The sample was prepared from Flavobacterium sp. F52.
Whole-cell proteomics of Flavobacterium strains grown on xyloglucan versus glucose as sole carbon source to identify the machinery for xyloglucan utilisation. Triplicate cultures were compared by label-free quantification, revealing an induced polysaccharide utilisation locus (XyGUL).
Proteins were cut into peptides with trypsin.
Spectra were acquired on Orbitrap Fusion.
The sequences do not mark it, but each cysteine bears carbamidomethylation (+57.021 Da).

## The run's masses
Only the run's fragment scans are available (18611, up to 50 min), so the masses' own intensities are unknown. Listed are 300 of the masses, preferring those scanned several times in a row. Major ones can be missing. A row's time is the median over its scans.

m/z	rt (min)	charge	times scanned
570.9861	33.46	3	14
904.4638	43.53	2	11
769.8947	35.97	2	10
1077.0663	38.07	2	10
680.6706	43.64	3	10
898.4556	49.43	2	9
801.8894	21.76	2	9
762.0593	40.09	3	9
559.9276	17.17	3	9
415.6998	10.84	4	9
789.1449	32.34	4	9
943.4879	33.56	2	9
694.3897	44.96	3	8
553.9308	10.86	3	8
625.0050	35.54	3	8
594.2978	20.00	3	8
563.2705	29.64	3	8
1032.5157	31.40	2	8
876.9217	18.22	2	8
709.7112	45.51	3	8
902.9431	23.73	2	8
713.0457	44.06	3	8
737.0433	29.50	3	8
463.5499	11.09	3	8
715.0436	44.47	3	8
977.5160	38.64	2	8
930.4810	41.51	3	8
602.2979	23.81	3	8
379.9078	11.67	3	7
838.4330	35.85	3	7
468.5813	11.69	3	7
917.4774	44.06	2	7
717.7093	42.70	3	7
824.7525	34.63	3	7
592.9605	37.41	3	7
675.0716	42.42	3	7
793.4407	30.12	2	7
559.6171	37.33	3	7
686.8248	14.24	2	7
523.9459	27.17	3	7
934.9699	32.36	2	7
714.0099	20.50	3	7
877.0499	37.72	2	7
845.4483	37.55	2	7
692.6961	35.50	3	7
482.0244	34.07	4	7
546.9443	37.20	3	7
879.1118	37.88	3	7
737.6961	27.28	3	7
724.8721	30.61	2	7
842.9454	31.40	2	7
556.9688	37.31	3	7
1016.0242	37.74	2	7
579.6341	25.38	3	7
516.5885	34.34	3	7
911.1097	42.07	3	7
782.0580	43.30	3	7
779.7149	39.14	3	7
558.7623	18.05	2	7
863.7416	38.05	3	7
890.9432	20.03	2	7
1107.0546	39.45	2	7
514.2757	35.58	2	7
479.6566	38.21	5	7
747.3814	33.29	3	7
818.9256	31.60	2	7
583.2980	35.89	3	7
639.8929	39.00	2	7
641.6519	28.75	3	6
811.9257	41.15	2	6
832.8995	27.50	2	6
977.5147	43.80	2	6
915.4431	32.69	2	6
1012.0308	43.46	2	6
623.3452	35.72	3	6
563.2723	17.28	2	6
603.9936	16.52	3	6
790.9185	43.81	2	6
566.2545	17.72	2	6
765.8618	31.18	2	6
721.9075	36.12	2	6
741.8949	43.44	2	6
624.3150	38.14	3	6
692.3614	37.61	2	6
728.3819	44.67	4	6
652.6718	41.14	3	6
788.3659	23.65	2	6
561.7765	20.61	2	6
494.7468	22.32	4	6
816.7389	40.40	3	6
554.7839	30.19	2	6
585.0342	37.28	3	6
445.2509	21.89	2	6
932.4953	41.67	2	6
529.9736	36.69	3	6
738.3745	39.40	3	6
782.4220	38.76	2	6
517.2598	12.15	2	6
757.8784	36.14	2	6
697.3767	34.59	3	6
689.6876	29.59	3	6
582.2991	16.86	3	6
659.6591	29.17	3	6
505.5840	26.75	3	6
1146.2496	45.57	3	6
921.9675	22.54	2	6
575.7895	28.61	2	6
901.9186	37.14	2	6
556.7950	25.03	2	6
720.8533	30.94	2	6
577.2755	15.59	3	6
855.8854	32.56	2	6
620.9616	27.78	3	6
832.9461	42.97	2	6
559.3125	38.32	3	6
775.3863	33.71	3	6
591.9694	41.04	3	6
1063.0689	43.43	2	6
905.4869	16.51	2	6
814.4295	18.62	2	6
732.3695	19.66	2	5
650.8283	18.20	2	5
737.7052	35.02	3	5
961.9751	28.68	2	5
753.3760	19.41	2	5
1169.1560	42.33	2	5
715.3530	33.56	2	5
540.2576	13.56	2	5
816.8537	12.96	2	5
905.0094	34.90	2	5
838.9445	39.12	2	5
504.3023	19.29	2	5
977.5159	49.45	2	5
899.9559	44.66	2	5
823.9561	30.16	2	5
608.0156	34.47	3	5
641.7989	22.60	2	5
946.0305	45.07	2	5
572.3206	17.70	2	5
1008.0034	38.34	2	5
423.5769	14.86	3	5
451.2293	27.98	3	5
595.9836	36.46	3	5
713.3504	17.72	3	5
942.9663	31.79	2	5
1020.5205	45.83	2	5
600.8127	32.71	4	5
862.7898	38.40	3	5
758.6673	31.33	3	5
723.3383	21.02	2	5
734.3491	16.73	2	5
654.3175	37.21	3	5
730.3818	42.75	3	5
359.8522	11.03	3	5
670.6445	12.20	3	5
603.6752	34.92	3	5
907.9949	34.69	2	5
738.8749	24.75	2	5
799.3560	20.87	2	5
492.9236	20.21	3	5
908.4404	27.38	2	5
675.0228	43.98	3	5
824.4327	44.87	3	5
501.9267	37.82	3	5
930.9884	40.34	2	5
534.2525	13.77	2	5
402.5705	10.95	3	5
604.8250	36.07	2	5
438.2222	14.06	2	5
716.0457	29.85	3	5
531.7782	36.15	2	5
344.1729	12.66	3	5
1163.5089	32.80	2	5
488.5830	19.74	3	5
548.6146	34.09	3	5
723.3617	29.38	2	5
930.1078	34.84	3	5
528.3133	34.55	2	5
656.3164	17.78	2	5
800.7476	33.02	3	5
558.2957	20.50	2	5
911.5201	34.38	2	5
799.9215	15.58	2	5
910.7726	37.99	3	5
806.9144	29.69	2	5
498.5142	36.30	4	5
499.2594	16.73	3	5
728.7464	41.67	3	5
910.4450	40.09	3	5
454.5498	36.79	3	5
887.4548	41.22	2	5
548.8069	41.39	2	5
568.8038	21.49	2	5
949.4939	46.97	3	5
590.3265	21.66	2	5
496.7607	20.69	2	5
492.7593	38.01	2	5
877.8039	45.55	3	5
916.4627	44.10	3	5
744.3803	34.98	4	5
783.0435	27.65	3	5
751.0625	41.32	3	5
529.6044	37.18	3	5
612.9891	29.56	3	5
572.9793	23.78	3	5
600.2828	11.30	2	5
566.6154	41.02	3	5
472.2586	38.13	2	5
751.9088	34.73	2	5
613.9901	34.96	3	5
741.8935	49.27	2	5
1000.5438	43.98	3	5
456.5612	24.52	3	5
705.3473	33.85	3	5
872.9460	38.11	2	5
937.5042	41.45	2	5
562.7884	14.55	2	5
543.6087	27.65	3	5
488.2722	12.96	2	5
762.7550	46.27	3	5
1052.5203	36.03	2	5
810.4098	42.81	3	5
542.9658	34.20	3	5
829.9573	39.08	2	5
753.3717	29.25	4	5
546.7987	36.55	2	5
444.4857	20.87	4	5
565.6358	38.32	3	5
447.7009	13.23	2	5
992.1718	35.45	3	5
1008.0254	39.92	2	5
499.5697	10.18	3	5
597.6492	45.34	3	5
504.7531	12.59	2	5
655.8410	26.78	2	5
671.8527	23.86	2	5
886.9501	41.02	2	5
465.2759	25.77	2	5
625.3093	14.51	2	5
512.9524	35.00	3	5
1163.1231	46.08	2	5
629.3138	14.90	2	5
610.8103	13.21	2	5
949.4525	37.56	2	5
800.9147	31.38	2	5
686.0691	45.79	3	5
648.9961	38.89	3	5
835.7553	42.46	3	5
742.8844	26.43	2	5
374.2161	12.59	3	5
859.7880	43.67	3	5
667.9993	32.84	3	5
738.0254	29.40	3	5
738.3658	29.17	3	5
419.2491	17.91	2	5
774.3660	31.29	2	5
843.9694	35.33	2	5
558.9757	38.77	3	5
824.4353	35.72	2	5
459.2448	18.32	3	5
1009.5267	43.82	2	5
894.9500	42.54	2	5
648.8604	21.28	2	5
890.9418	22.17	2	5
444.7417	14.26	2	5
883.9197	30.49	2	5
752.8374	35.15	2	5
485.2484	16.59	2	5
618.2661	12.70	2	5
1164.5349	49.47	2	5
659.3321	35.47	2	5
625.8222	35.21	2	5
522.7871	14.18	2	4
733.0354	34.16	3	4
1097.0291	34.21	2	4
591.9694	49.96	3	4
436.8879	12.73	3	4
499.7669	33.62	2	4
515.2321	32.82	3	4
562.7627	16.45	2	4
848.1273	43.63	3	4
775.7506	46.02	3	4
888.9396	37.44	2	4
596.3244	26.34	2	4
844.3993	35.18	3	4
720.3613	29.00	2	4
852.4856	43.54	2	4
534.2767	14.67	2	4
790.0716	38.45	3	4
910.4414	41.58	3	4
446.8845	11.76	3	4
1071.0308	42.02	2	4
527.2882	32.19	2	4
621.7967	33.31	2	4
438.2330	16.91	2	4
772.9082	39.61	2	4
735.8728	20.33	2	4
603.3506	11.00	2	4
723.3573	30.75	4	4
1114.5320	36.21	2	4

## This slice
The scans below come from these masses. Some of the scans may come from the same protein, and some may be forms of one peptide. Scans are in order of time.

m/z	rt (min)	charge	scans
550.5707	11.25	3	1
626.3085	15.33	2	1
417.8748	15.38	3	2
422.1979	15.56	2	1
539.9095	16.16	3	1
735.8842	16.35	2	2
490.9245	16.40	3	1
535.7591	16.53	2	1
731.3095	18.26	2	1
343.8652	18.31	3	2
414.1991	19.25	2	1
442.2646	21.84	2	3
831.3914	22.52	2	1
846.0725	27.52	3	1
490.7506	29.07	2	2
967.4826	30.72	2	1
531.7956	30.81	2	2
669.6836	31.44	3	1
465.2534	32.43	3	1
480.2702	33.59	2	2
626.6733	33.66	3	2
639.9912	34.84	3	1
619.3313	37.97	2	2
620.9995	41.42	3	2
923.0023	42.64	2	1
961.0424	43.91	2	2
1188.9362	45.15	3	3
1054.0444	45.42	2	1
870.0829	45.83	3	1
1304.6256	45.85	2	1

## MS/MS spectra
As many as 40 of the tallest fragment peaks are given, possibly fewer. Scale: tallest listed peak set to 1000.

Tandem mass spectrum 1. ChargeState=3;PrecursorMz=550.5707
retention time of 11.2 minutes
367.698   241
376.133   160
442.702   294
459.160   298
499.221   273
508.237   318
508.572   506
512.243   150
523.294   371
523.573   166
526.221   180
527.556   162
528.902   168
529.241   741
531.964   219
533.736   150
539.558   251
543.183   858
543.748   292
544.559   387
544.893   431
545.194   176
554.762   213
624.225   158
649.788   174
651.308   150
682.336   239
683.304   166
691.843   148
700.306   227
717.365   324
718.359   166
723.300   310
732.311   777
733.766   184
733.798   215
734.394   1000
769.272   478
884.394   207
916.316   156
Possible peptides:
  M[Oxidation]HEEPEM[Oxidation]PNYGKR (good)
Source protein: Methionine aminopeptidase (map, A0ABY0M3M3, Flavobacterium anhuiense)
Ions assigned: y6(2+) at 367.698; b6-H2O(2+) at 376.133; y4 at 523.294; b4 at 543.183; parent-H2O(3+) at 544.559; parent-NH3(3+) at 544.893; y11-CH4SO(2+) at 651.308; y11(2+) at 683.304; y6-NH3 at 717.365; y6 at 734.394; b6 at 769.272; b7 at 916.316

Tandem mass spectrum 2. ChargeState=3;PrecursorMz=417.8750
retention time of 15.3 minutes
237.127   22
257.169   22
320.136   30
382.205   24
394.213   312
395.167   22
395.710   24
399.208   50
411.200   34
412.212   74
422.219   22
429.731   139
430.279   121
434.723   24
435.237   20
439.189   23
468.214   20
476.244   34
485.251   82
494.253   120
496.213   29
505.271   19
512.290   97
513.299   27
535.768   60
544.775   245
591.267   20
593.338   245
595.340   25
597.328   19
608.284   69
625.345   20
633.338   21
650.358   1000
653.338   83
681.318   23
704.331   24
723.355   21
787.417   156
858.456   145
Possible peptides:
  YTEAHGYGVVR (firm)
Source protein: Methionine aminopeptidase (map, A0ABY0M3M3, Flavobacterium anhuiense)
Ions assigned: y7(2+) at 394.213; internal EAHG at 395.167; y8(2+) at 429.731; y4 at 430.279; internal TEAH at 439.189; y9-H2O(2+) at 485.251; y9(2+) at 494.253; y10-H2O(2+) at 535.768; y10(2+) at 544.775; y5 at 593.338; y6-NH3 at 633.338; y6 at 650.358; y7 at 787.417; y8 at 858.456

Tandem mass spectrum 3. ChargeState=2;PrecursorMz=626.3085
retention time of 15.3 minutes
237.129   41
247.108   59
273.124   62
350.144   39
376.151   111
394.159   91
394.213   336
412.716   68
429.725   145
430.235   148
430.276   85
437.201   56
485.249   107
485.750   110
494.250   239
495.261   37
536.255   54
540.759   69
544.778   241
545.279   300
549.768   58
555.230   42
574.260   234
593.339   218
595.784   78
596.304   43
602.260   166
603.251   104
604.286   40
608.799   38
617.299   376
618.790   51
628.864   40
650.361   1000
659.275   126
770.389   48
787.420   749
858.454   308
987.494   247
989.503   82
The same neutral mass as scan 2, at another charge and at about the same time. Shared peaks include scan 2's y5, y6, y7, y7(2+), y8, y8(2+), y9(2+) and y10(2+).
Possible peptides:
  YTEAHGYGVVR (firm)
Source protein: Methionine aminopeptidase (map, A0ABY0M3M3, Flavobacterium anhuiense)
Ions assigned: b2-H2O at 247.108; b3-H2O at 376.151; b3 at 394.159; y7(2+) at 394.213; y8(2+) at 429.725; y4 at 430.276; y9-H2O(2+) at 485.249; y9-H2O(2+) isotope at 485.750; y9(2+) at 494.250; y10-NH3(2+) at 536.255; y10(2+) at 544.778; y10(2+) isotope at 545.279; a5 at 574.260; y5 at 593.339; b5 at 602.260; parent-H2O(2+) at 617.299; y6 at 650.361; b6 at 659.275; y7-NH3 at 770.389; y7 at 787.420; y8 at 858.454; y9 at 987.494

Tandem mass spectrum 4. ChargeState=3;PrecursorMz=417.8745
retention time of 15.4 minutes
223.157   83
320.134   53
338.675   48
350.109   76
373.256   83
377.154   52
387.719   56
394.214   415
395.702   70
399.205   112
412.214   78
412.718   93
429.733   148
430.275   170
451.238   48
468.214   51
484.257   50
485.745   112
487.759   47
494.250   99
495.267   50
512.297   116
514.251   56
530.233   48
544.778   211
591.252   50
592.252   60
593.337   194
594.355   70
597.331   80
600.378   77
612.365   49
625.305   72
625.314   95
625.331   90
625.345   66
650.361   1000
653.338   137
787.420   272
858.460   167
Same neutral mass as scan 3, at another charge and at about the same time. Shared peaks include scan 3's y5, y6, y7, y7(2+), y8, y8(2+), y9(2+) and y10(2+).
Possible peptides:
  YTEAHGYGVVR (firm)
Source protein: Methionine aminopeptidase (map, A0ABY0M3M3, Flavobacterium anhuiense)
Ions assigned: y3 at 373.256; y7(2+) at 394.214; y8(2+) at 429.733; y4 at 430.275; y9-NH3(2+) at 485.745; y9(2+) at 494.250; y10(2+) at 544.778; y5 at 593.337; y6 at 650.361; y7 at 787.420; y8 at 858.460

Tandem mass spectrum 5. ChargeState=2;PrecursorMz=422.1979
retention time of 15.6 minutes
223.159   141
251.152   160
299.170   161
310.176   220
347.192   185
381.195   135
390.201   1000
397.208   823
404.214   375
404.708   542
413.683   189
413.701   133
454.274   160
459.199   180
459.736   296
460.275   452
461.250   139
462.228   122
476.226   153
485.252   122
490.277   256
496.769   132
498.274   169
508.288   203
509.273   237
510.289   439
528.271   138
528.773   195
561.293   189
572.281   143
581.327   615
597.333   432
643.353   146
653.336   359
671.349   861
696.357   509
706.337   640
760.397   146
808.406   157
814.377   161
Possible peptides:
  M[Oxidation]DALSYK (firm)
Source protein: Large ribosomal subunit protein uL13 (rplM, A0A1G5AM25, Flavobacterium anhuiense)
Ions assigned: y2 at 310.176; parent-CH4SO(2+) at 390.201; y3 at 397.208; parent-NH3(2+) at 413.683; y4 at 510.289; y5 at 581.327; y6 at 696.357

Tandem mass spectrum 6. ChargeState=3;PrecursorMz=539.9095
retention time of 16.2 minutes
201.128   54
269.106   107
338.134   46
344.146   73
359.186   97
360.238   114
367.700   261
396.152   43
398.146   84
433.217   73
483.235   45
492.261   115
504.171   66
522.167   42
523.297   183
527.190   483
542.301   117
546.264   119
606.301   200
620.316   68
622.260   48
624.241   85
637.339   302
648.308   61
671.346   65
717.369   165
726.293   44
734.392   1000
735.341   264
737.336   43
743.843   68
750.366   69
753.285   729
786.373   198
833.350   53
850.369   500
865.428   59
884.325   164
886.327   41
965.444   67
Against scan 1, this peptide measures about 31.98 Da lighter. Recurring here: scan 1's y4, y6 and y6(2+). Shifted by that mass: scan 1's b7 to 884.325.
Possible peptides:
  MHEEPEMPNYGKR (firm)
Source protein: Methionine aminopeptidase (map, A0ABY0M3M3, Flavobacterium anhuiense)
Ions assigned: b2 at 269.106; y6-NH3(2+) at 359.186; y3 at 360.238; y6(2+) at 367.700; internal HEE at 396.152; b3 at 398.146; y7(2+) at 433.217; y4 at 523.297; b4 at 527.190; y9(2+) at 546.264; y5-NH3 at 620.316; b5 at 624.241; y5 at 637.339; y6-NH3 at 717.369; y6 at 734.392; y12(2+) at 743.843; b6 at 753.285; y7 at 865.428; b7 at 884.325
Likely interfering peptide: DLDENGM[Oxidation]IR [z=2] - b3 at 344.146; y4 at 492.261; y5 at 606.301; y6 at 735.341; y7 at 850.369

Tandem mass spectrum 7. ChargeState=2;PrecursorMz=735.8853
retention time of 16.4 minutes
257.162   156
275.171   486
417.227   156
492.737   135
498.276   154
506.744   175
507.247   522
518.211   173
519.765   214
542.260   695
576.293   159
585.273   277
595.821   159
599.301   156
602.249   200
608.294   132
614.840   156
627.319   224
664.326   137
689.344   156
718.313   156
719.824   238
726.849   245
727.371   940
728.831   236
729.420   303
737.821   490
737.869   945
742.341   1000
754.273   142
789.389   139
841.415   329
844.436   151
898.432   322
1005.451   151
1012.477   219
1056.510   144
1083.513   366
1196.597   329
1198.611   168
Possible peptides:
  AGNRVEDVGNAIQK (firm)
Source protein: Methionine aminopeptidase (map, A0ABY0M3M3, Flavobacterium anhuiense)
Ions assigned: y2 at 275.171; b5 at 498.276; b10(2+) at 506.744; b11(2+) at 542.260; y11(2+) at 614.840; b6 at 627.319; parent-NH3(2+) at 727.371; y7 at 729.420; b7 at 742.341; b8 at 841.415; y8 at 844.436; b9 at 898.432; b10 at 1012.477; b11 at 1083.513; b12 at 1196.597

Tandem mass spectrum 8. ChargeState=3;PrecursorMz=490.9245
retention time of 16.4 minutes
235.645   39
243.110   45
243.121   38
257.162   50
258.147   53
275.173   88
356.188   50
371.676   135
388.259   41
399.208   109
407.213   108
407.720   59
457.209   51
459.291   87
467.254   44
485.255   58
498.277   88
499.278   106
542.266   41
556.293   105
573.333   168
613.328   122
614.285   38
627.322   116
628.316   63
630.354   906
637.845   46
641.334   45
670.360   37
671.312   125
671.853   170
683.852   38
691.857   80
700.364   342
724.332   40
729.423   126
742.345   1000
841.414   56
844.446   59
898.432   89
The same neutral mass as scan 7, at another charge and at about the same time. The peaks in common include scan 7's b6, b7, b8, b9, b11(2+), y2, y7 and y8.
Possible peptides:
  AGNRVEDVGNAIQK (firm)
Source protein: Methionine aminopeptidase (map, A0ABY0M3M3, Flavobacterium anhuiense)
Ions assigned: b3 at 243.110; y2-H2O at 257.162; y2-NH3 at 258.147; y2 at 275.173; b7(2+) at 371.676; y3 at 388.259; b4 at 399.208; y4 at 459.291; parent-NH3(3+) at 485.255; b5 at 498.277; b11(2+) at 542.266; y5 at 573.333; y6-NH3 at 613.328; b6 at 627.322; y6 at 630.354; y12(2+) at 671.853; y13-NH3(2+) at 691.857; y13(2+) at 700.364; b7-H2O at 724.332; y7 at 729.423; b7 at 742.345; b8 at 841.414; y8 at 844.446; b9 at 898.432

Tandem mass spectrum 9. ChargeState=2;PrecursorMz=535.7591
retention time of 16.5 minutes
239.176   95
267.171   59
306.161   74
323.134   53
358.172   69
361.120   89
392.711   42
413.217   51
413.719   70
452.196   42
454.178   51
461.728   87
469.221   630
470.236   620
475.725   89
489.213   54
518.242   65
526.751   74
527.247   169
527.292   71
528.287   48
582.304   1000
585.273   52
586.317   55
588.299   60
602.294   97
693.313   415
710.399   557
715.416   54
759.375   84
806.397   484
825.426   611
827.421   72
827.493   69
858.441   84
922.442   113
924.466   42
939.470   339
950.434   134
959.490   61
Possible peptides:
  MNDKIYMR (firm)
Source protein: Large ribosomal subunit protein uL13 (rplM, A0A1G5AM25, Flavobacterium anhuiense)
Ions assigned: y2 at 306.161; internal NDK at 358.172; b3 at 361.120; y6(2+) at 413.217; y3-NH3 at 452.196; y7-NH3(2+) at 461.728; y3 at 469.221; y7(2+) at 470.236; b4 at 489.213; parent-H2O(2+) at 526.751; parent-NH3(2+) at 527.247; y4 at 582.304; b5-NH3 at 585.273; b5 at 602.294; y5 at 710.399; y6 at 825.426; y7-NH3 at 922.442; y7 at 939.470

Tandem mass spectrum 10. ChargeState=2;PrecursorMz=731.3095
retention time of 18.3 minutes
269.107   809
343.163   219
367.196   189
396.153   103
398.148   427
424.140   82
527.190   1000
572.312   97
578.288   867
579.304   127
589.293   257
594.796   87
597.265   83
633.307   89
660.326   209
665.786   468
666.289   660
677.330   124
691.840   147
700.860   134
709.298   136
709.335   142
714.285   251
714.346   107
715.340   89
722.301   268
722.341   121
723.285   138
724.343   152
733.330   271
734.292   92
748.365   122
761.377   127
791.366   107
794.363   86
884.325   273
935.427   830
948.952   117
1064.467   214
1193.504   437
Relative to scan 6, the neutral mass is about 156.10 Da lighter. Recurring here: that scan's b2, b3, b4 and b7. Moved by the same mass, divided by the ion's charge: scan 6's y4 to 367.196 (y3 here), y6 to 578.288 (y5 here), y7 to 709.335 (y6 here), y12(2+) to 665.786 (y11(2+) here).
Possible peptides:
  MHEEPEMPNYGK (firm)
Source protein: Methionine aminopeptidase (map, A0ABY0M3M3, Flavobacterium anhuiense)
Ions assigned: b2 at 269.107; y3 at 367.196; internal HEE at 396.153; b3 at 398.148; b4 at 527.190; y5 at 578.288; y10(2+) at 597.265; y11(2+) at 665.786; y11(2+) isotope at 666.289; y6 at 709.335; parent-H2O(2+) at 722.301; b7 at 884.325; y8 at 935.427; y9 at 1064.467; y10 at 1193.504

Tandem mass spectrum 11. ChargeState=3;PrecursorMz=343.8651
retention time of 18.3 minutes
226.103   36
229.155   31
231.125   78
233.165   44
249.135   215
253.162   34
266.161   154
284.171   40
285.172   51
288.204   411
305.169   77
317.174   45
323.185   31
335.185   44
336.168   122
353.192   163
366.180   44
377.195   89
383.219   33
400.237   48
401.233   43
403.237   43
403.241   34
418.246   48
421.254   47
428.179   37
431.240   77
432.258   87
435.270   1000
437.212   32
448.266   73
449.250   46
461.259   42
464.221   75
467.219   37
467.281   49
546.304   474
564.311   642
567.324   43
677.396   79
Possible peptides:
  KHSLEFLR (firm)
Source protein: Asparagine--tRNA ligase (asnS, A0AAC9GI79, Flavobacterium anhuiense)
Ions assigned: b2-NH3 at 249.135; b2 at 266.161; y2 at 288.204; b3-H2O at 335.185; b3-NH3 at 336.168; b3 at 353.192; y3-NH3 at 418.246; y3 at 435.270; b4-H2O at 448.266; b4-NH3 at 449.250; y4-H2O at 546.304; y4 at 564.311; y5 at 677.396

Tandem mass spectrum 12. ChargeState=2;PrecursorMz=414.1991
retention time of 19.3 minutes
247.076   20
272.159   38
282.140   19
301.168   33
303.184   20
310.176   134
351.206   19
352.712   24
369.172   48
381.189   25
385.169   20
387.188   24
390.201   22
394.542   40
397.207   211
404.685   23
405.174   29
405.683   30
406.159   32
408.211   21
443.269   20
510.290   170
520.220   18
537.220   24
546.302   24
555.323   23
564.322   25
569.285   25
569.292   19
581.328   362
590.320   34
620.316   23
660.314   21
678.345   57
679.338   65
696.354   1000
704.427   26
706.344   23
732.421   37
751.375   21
Relative to scan 5, the neutral mass is about 16.00 Da lighter. Shared peaks include scan 5's y2, y3, y4, y5 and y6.
Possible peptides:
  MDALSYK (firm)
Source protein: Large ribosomal subunit protein uL13 (rplM, A0A1G5AM25, Flavobacterium anhuiense)
Ions assigned: b2 at 247.076; internal ALS at 272.159; y2 at 310.176; internal DALS at 387.188; y3 at 397.207; y4 at 510.290; y5 at 581.328; y6-H2O at 678.345; y6 at 696.354

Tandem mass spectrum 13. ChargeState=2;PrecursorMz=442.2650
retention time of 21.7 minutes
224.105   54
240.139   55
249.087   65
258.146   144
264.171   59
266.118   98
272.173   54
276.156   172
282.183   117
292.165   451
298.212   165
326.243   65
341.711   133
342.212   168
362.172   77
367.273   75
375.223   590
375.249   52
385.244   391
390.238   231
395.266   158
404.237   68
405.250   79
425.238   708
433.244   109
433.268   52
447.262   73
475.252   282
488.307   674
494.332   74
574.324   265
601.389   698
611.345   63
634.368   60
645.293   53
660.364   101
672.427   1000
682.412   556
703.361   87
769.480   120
Possible peptides:
  NPALLVEK (firm)
Source protein: a variant or close relative of Large ribosomal subunit protein uL13 (rplM, A0A1G5AM25, Flavobacterium anhuiense)
Ions assigned: y2-H2O at 258.146; y2 at 276.156; internal PAL at 282.183; internal ALL at 298.212; internal LLV at 326.243; y3 at 375.223; y7(2+) at 385.244; internal PALL at 395.266; y4 at 488.307; internal PALLV at 494.332; y5 at 601.389; y6 at 672.427; y7 at 769.480

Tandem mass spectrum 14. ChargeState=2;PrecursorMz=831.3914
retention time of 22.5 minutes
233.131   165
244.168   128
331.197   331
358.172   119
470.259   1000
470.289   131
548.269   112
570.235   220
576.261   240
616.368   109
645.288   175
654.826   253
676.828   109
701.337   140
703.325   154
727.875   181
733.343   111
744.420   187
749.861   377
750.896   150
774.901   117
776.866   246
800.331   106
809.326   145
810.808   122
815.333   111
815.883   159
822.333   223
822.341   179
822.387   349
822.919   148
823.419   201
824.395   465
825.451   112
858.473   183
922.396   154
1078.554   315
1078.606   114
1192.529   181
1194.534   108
Possible peptides:
  YPSEVCTQQVPEPK (good)
Source protein: Lipoprotein (BB050_04239, A0AAC9D697, Flavobacterium anhuiense)
Ions assigned: a2 at 233.131; y2 at 244.168; internal TQQ at 358.172; y4 at 470.259; a5 at 548.269; b5 at 576.261; y12(2+) at 701.337; y13(2+) at 749.861; parent-H2O(2+) at 822.387; y7 at 825.451; b10 at 1192.529

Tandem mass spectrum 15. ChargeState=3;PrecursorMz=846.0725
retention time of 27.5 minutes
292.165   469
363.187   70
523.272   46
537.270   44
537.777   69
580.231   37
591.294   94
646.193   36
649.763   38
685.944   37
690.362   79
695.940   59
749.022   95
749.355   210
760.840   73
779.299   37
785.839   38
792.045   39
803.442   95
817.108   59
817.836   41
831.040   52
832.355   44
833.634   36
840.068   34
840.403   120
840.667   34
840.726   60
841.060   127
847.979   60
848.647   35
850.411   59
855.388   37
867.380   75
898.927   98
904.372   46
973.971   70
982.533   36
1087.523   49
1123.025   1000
Possible peptides:
  YKPSYTPHVDCGDNVIVIN[Deamidated]SEK (good)
Source protein: Large ribosomal subunit protein uL13 (rplM, A0A1G5AM25, Flavobacterium anhuiense)
Ions assigned: b2 at 292.165; y3 at 363.187; b9(2+) at 537.270; y5 at 591.294; y6 at 690.362; y20(3+) at 749.022; y20(3+) isotope at 749.355; b13(2+) at 760.840; y7 at 803.442; b14(2+) at 817.836; parent-H2O(3+) at 840.068; parent-NH3(3+) at 840.403; y15(2+) at 850.411; b15(2+) at 867.380; y16(2+) at 898.927; b19(2+) at 1087.523; y20(2+) at 1123.025

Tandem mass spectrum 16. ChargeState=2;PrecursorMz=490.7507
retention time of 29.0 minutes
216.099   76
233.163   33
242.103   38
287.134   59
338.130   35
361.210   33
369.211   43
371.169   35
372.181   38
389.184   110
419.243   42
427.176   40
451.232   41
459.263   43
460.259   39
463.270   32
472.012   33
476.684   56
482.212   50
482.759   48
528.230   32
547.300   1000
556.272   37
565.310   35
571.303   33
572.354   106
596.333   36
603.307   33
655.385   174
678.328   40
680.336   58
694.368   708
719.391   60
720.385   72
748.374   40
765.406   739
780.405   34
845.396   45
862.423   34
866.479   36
Possible peptides:
  TNAFGAIMR (firm)
Source protein: Asparagine--tRNA ligase (asnS, A0AAC9GI79, Flavobacterium anhuiense)
Ions assigned: b2 at 216.099; b3 at 287.134; y3 at 419.243; y5 at 547.300; y6 at 694.368; y7-NH3 at 748.374; y7 at 765.406; y8-NH3 at 862.423

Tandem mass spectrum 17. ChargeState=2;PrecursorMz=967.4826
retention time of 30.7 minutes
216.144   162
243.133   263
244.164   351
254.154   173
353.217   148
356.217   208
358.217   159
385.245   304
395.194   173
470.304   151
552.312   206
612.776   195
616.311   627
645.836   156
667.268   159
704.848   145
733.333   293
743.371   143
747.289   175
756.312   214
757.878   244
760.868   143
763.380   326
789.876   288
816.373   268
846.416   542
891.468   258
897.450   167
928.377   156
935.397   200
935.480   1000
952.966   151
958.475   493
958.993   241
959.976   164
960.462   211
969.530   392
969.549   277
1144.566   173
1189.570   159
Possible peptides:
  LEILGDSDAEKFPM[Oxidation]QPK (good)
Source protein: Asparagine--tRNA ligase (asnS, A0AAC9GI79, Flavobacterium anhuiense)
Ions assigned: b2 at 243.133; y2 at 244.164; b3 at 356.217; y5-CH4SO at 552.312; y5 at 616.311; y13(2+) at 733.333; y14-CH4SO(2+) at 757.878; y6 at 763.380; y14(2+) at 789.876; y15(2+) at 846.416; y7 at 891.468; parent-CH4SO(2+) at 935.480; parent-H2O(2+) at 958.475

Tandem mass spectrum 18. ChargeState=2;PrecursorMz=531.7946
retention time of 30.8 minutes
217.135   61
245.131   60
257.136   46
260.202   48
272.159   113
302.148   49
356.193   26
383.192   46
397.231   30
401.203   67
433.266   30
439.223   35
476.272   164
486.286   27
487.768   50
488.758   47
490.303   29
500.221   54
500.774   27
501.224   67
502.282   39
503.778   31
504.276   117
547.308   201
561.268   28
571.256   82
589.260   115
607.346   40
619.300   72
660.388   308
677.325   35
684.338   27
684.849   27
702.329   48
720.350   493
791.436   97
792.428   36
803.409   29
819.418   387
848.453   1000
Possible peptides:
  TLGMIASEIK (good)
  TLGMLASEIK (speculative)
The I/L forms fit the peaks equally well.
Source protein: Methionine aminopeptidase (map, A0ABY0M3M3, Flavobacterium anhuiense)
Ions assigned (top candidate): internal MI-CO at 217.135; internal MI at 245.131; b3 at 272.159; internal IASE at 401.203; y4 at 476.272; y5 at 547.308; y6 at 660.388; y7 at 791.436; b8 at 803.409; y8 at 848.453

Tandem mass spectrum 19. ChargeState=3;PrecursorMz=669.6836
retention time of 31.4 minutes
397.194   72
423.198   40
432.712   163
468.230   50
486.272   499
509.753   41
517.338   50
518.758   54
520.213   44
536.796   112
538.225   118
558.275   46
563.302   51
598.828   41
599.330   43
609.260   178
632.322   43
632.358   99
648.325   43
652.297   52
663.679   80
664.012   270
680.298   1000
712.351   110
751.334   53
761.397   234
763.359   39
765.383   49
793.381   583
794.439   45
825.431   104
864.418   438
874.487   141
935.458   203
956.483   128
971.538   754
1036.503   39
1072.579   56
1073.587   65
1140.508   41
Possible peptides:
  N[Deamidated]GHLDAAIAATPLEDEKIK (good)
Source protein: LysR family transcriptional regulator (NU08_0357, A0A444W4X2, Flavobacterium anhuiense)
Ions assigned: b8(2+) at 397.194; b4 at 423.198; b9(2+) at 432.712; b10(2+) at 468.230; y8(2+) at 486.272; b11-H2O(2+) at 509.753; y4 at 517.338; b11(2+) at 518.758; b5-H2O at 520.213; y9(2+) at 536.796; b5 at 538.225; b12-H2O(2+) at 558.275; y11-H2O(2+) at 598.828; y11-H2O(2+) isotope at 599.330; b6 at 609.260; y5 at 632.358; parent-H2O(3+) at 663.679; parent-NH3(3+) at 664.012; b7 at 680.298; internal PLEDEK at 712.351; y6 at 761.397; a8 at 765.383; b8 at 793.381; b9 at 864.418; y7 at 874.487; b10 at 935.458; y8 at 971.538; b11 at 1036.503; y9 at 1072.579; y9 isotope at 1073.587

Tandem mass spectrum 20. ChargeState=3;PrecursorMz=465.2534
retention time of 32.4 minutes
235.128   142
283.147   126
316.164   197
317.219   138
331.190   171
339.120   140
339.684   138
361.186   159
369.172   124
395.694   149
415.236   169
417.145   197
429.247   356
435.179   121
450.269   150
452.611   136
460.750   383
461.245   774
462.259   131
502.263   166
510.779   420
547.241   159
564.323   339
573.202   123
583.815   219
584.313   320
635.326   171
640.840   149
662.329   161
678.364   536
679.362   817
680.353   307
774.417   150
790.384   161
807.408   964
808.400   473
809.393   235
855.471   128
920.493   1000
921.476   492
Possible peptides:
  LNFVLENNFKR (good)
Source protein: Asparagine--tRNA ligase (asnS, A0AAC9GI79, Flavobacterium anhuiense)
Ions assigned: y5(2+) at 339.684; internal NFV at 361.186; y6-NH3(2+) at 395.694; y7(2+) at 460.750; y4 at 564.323; y9(2+) at 583.815; y10(2+) at 640.840; y5 at 678.364; y6-NH3 at 790.384; y6 at 807.408; y7 at 920.493

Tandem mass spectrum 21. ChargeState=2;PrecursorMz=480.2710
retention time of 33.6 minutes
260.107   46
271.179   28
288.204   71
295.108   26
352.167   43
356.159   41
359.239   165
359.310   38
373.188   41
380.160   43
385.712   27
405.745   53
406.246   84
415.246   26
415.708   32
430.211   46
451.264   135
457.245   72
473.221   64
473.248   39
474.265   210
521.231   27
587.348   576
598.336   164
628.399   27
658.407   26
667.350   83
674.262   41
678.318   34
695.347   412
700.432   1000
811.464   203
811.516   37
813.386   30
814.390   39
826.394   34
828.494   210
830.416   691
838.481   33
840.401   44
Possible peptides:
  MQIIDALR (tentative)
  MQIIDAIR (tentative)
The I/L forms fit the peaks equally well.
Source protein: LysR family transcriptional regulator (NU08_0357, A0A444W4X2, Flavobacterium anhuiense)
Ions assigned (top candidate): b2 at 260.107; y2-NH3 at 271.179; y2 at 288.204; b3-NH3 at 356.159; y3 at 359.239; b3 at 373.188; y7-H2O(2+) at 405.745; y4-NH3 at 457.245; y4 at 474.265; y5 at 587.348; y6 at 700.432; y7-NH3 at 811.464; y7 at 828.494

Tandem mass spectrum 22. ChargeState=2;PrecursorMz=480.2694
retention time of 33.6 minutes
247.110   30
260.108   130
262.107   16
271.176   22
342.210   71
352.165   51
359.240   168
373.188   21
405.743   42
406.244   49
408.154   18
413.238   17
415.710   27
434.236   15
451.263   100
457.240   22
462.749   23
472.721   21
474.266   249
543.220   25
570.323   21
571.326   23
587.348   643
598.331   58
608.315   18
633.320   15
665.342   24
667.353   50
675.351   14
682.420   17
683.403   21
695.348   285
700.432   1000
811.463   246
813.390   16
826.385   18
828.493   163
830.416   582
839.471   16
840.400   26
Possible peptides:
  MQIIDALR (tentative)
  MQIIDAIR (tentative)
The I/L forms fit the peaks equally well.
Source protein: LysR family transcriptional regulator (NU08_0357, A0A444W4X2, Flavobacterium anhuiense)
Ions assigned (top candidate): b2 at 260.108; y2-NH3 at 271.176; y3-NH3 at 342.210; y3 at 359.240; b3 at 373.188; y7-H2O(2+) at 405.743; internal IIDA at 413.238; y4-NH3 at 457.240; y4 at 474.266; y5-NH3 at 570.323; y5 at 587.348; y6-H2O at 682.420; y6-NH3 at 683.403; y6 at 700.432; y7-NH3 at 811.463; y7 at 828.493

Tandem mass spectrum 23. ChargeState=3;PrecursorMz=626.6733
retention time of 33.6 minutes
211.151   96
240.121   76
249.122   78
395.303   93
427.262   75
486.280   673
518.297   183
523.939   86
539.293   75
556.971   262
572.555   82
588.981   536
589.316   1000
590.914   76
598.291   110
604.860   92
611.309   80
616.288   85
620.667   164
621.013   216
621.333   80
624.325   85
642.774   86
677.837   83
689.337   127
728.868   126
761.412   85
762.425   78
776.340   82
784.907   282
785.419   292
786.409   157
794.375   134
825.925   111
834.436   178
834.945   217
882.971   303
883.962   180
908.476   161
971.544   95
Possible peptides:
  LPVLTHMDPLDKETLR (good)
Ions assigned: y8(2+) at 486.280; y4 at 518.297; y15(3+) at 588.981; y15(3+) isotope at 589.316; parent-H2O(3+) at 620.667; parent-NH3(3+) at 621.013; y11(2+) at 677.837; y6 at 761.412; y13(2+) at 784.907; y14-NH3(2+) at 825.925; y14(2+) at 834.436; y14(2+) isotope at 834.945; y15(2+) at 882.971; y8 at 971.544

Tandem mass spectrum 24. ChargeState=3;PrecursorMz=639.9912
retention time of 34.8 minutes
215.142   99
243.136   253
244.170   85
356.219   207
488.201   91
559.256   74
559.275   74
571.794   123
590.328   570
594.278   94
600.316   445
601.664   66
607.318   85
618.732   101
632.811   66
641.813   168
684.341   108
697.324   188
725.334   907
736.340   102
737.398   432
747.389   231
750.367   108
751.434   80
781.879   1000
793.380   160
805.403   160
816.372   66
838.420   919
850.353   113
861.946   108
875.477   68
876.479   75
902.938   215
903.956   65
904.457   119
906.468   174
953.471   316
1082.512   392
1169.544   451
Compared with scan 17, the neutral mass is about 16.00 Da lighter. Recurring here: scan 17's b2, b3 and y2. Moved by the same mass, divided by the ion's charge: scan 17's y5 to 600.316, y6 to 747.389, y7 to 875.477, y13(2+) to 725.334, y14(2+) to 781.879.
Possible peptides:
  LEILGDSDAEKFPMQPK (firm)
Source protein: Asparagine--tRNA ligase (asnS, A0AAC9GI79, Flavobacterium anhuiense)
Ions assigned: a2 at 215.142; b2 at 243.136; y2 at 244.170; b3 at 356.219; y5 at 600.316; y13(2+) at 725.334; y6 at 747.389; y14(2+) at 781.879; y15(2+) at 838.420; y7 at 875.477; y7 isotope at 876.479; y16(2+) at 902.938

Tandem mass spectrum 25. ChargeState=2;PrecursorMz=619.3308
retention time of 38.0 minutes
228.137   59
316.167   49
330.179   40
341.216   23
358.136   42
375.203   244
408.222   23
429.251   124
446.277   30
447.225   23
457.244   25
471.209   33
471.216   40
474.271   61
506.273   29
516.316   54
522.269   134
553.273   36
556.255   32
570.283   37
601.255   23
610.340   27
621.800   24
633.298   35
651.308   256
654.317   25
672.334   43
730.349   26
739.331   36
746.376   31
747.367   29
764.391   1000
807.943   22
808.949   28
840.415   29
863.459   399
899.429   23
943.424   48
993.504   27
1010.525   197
Relative to scan 20, this peptide measures about 156.09 Da lighter. Shifted by that mass: that scan's y4 to 408.222 (y3 here), y5 to 522.269 (y4 here), y6 to 651.308 (y5 here), y7 to 764.391 (y6 here).
Possible peptides:
  LNFVLENNFK (firm)
Source protein: Asparagine--tRNA ligase (asnS, A0AAC9GI79, Flavobacterium anhuiense)
Ions assigned: b2 at 228.137; internal ENN at 358.136; b3 at 375.203; y3 at 408.222; a4 at 446.277; b4-NH3 at 457.244; internal LENN at 471.216; b4 at 474.271; y4 at 522.269; y5-H2O at 633.298; y5 at 651.308; y6-H2O at 746.376; y6-NH3 at 747.367; y6 at 764.391; y7 at 863.459; y8-NH3 at 993.504; y8 at 1010.525

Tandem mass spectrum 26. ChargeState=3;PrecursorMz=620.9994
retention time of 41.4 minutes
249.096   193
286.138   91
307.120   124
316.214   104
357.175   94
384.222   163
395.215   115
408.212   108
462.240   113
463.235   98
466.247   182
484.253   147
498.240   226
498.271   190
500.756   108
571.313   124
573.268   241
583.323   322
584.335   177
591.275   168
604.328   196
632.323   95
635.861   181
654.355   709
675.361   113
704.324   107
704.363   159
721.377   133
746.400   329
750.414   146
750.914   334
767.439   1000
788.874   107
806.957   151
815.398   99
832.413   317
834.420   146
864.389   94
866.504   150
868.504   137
Possible peptides:
  M[Oxidation]TITQLQYVLAVAEHK (firm)
Source protein: LysR family transcriptional regulator (NU08_0357, A0A444W4X2, Flavobacterium anhuiense)
Ions assigned: y7(2+) at 384.222; y4-H2O at 466.247; y4 at 484.253; b5-H2O at 573.268; y5 at 583.323; b5 at 591.275; y11(2+) at 635.861; y6 at 654.355; b6 at 704.363; y13(2+) at 750.414; y7 at 767.439; y14(2+) at 806.957; b7-NH3 at 815.398; b7 at 832.413; y8 at 866.504

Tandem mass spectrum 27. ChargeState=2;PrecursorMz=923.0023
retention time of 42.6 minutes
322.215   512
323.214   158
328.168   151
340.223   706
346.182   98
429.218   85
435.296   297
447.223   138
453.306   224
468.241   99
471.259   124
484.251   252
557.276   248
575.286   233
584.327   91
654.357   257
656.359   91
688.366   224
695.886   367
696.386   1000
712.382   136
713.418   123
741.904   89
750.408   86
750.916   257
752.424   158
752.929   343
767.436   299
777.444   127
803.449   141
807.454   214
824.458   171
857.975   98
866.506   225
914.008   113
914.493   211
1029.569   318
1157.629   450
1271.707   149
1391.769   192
Relative to scan 26, this peptide measures about 15.99 Da lighter. Recurring here: that scan's y4, y6, y7, y8 and y13(2+). Moved by the same mass: that scan's b5 to 575.286, b6 to 688.366.
Possible peptides:
  MTITQLQYVLAVAEHK (firm)
Source protein: LysR family transcriptional regulator (NU08_0357, A0A444W4X2, Flavobacterium anhuiense)
Ions assigned: b3-H2O at 328.168; b3 at 346.182; b4-H2O at 429.218; b4 at 447.223; y4 at 484.251; b5-H2O at 557.276; b5 at 575.286; y6 at 654.357; b6 at 688.366; y13-NH3(2+) at 741.904; y13(2+) at 750.408; y7 at 767.436; y8 at 866.506; parent-H2O(2+) at 914.008; parent-NH3(2+) at 914.493; y9 at 1029.569; y10 at 1157.629

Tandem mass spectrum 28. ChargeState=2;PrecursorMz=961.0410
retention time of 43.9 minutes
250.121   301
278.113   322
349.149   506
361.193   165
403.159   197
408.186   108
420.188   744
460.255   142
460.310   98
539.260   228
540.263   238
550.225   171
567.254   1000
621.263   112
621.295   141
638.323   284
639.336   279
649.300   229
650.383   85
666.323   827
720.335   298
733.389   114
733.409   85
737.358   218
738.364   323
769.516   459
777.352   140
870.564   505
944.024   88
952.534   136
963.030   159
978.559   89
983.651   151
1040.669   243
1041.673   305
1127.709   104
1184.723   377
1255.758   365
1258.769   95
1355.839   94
Possible peptides:
  NYVAFAAGSGITPVLSILK (good)
Ions assigned: a2 at 250.121; b2 at 278.113; y4 at 460.310; a6 at 638.323; b6-NH3 at 649.300; b6 at 666.323; b7-NH3 at 720.335; b7 at 737.358; y7 at 769.516; b8-NH3 at 777.352; y8 at 870.564; parent-NH3(2+) at 952.534; y9 at 983.651; y10 at 1040.669; y10 isotope at 1041.673; y11 at 1127.709; y12 at 1184.723; y13 at 1255.758

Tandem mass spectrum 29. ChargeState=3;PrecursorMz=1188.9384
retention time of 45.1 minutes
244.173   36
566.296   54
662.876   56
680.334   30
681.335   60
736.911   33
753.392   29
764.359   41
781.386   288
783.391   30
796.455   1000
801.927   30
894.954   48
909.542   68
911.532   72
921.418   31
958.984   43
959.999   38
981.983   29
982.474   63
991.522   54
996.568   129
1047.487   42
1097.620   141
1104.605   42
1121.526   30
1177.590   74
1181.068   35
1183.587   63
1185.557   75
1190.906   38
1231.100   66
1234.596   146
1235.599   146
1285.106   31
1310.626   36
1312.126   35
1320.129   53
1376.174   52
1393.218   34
Possible peptides:
  GFVYVNTPIITGADAEGAGEMFQVTSLPLDNLPK (good)
Source protein: Asparagine--tRNA ligase (asnS, A0AAC9GI79, Flavobacterium anhuiense)
Ions assigned: b5 at 566.296; y12(2+) at 662.876; b6 at 680.334; a7 at 753.392; b7-NH3 at 764.359; b7 at 781.386; y7 at 796.455; y14(2+) at 801.927; y16(2+) at 894.954; y8 at 909.542; y18(2+) at 958.984; b9 at 991.522; y9 at 996.568; y10 at 1097.620; b10 at 1104.605; y24(2+) at 1231.100

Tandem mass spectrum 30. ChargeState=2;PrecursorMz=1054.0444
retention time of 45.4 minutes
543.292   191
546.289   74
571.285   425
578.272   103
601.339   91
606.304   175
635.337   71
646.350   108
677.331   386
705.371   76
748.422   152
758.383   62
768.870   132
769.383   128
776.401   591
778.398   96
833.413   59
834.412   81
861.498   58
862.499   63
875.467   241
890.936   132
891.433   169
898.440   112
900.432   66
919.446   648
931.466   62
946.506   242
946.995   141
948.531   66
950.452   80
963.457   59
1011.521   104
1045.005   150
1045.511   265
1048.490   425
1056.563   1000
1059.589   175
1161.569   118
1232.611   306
Possible peptides:
  LFVEGMVVAIEPMINMGTR (good)
Source protein: Methionine aminopeptidase (map, A0ABY0M3M3, Flavobacterium anhuiense)
Ions assigned: b5 at 546.289; y5 at 578.272; b6 at 677.331; b7-H2O at 758.383; b7 at 776.401; b8 at 875.467; y8 at 919.446; b9 at 946.506; y9 at 1048.490; b10 at 1059.589; y10 at 1161.569; y11 at 1232.611

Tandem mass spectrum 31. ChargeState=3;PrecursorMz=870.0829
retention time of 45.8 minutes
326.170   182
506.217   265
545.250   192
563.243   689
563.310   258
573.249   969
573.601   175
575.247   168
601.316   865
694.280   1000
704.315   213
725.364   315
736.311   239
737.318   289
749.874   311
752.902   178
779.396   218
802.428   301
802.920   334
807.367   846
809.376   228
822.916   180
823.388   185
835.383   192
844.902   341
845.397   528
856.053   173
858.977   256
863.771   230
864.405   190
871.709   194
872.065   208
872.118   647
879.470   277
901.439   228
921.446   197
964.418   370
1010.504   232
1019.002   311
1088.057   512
Possible peptides:
  TDQN[Deamidated]IYDLSLNEPLAIIMGSEDR (tentative)
  TDQ[Deamidated]NIYDLSLNEPLAIIMGSEDR (speculative)
The peaks do not settle the modification site.
Ions assigned (top candidate): y4 at 506.217; a5 at 545.250; y5 at 563.243; b5 at 573.249; y11(2+) at 601.316; y6 at 694.280; b6 at 736.311; y14(2+) at 779.396; y7 at 807.367; y15(2+) at 822.916; parent-NH3(3+) at 864.405; y16(2+) at 879.470; b8 at 964.418

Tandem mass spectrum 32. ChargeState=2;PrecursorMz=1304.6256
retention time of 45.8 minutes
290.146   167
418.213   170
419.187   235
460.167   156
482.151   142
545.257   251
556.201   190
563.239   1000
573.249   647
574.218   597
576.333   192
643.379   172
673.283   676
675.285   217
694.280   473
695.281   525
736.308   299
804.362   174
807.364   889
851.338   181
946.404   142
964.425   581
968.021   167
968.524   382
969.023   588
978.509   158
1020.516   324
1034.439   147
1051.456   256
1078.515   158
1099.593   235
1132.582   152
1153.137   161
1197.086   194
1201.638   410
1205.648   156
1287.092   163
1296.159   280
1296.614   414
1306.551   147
Possible peptides:
  TDQN[Deamidated]IYDLSLNEPLAIIMGSEDR (fair)
  TDQ[Deamidated]NIYDLSLNEPLAIIMGSEDR (speculative)
The peaks do not settle the modification site.
Ions assigned (top candidate): y2 at 290.146; y3 at 419.187; b4 at 460.167; a5 at 545.257; y5 at 563.239; b5 at 573.249; y6 at 694.280; b6 at 736.308; y7 at 807.364; b7 at 851.338; b8-H2O at 946.404; b8 at 964.425; b9-NH3 at 1034.439; b9 at 1051.456

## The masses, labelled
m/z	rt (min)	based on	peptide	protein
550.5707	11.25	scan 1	M[Oxidation]HEEPEM[Oxidation]PNYGKR	map
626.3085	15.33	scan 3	YTEAHGYGVVR	map
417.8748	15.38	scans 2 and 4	YTEAHGYGVVR	map
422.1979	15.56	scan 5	M[Oxidation]DALSYK	rplM
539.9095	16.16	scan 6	MHEEPEMPNYGKR	map
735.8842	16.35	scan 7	AGNRVEDVGNAIQK	map
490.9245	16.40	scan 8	AGNRVEDVGNAIQK	map
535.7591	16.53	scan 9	MNDKIYMR	rplM
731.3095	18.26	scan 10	MHEEPEMPNYGK	map
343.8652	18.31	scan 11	KHSLEFLR	asnS
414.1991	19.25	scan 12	MDALSYK	rplM
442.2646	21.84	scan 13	NPALLVEK	a variant or close relative of rplM
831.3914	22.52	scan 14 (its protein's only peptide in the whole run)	YPSEVCTQQVPEPK	Lipoprotein (A0AAC9D697) (rests on one peptide)
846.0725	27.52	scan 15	YKPSYTPHVDCGDNVIVIN[Deamidated]SEK	rplM
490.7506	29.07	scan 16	TNAFGAIMR	asnS
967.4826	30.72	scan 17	LEILGDSDAEKFPM[Oxidation]QPK	asnS
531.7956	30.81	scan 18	TLGMIASEIK	map
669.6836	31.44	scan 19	N[Deamidated]GHLDAAIAATPLEDEKIK	LysR family transcriptional regulator (A0A444W4X2)
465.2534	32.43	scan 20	LNFVLENNFKR	asnS
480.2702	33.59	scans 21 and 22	MQIIDALR (I or L uncertain)	LysR family transcriptional regulator (A0A444W4X2)
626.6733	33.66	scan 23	LPVLTHMDPLDKETLR	-
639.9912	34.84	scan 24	LEILGDSDAEKFPMQPK	asnS
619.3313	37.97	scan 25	LNFVLENNFK	asnS
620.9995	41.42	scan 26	M[Oxidation]TITQLQYVLAVAEHK	LysR family transcriptional regulator (A0A444W4X2)
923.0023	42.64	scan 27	MTITQLQYVLAVAEHK	LysR family transcriptional regulator (A0A444W4X2)
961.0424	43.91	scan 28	NYVAFAAGSGITPVLSILK	-
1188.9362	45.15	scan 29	GFVYVNTPIITGADAEGAGEMFQVTSLPLDNLPK	asnS
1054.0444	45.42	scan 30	LFVEGMVVAIEPMINMGTR	map
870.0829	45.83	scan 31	TDQN[Deamidated]IYDLSLNEPLAIIMGSEDR (site uncertain)	-
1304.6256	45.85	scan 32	TDQN[Deamidated]IYDLSLNEPLAIIMGSEDR (site uncertain)	-

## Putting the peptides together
- Scans 1, 2, 3, 4, 6, 7, 8, 10, 18 and 30: 6 peptides of Methionine aminopeptidase (map, A0ABY0M3M3, Flavobacterium anhuiense). These scans cover residues 31-40, 147-171, 182-194 and 199-217 of its 280 residues.
- Scans 5, 9, 12, 13 and 15: 4 peptides of Large ribosomal subunit protein uL13 (rplM, A0A1G5AM25, Flavobacterium anhuiense) or of its close relatives.
- Scans 11, 16, 17, 20, 24, 25 and 29: 6 peptides of Asparagine--tRNA ligase (asnS, A0AAC9GI79, Flavobacterium anhuiense). These scans cover residues 91-115, 124-132, 149-182 and 306-316 of its 481 residues.
- Scans 19, 21, 22, 26 and 27: 3 peptides of LysR family transcriptional regulator (NU08_0357, A0A444W4X2, Flavobacterium anhuiense). These scans cover residues 1-16, 138-156 and 281-288 of its 315 residues.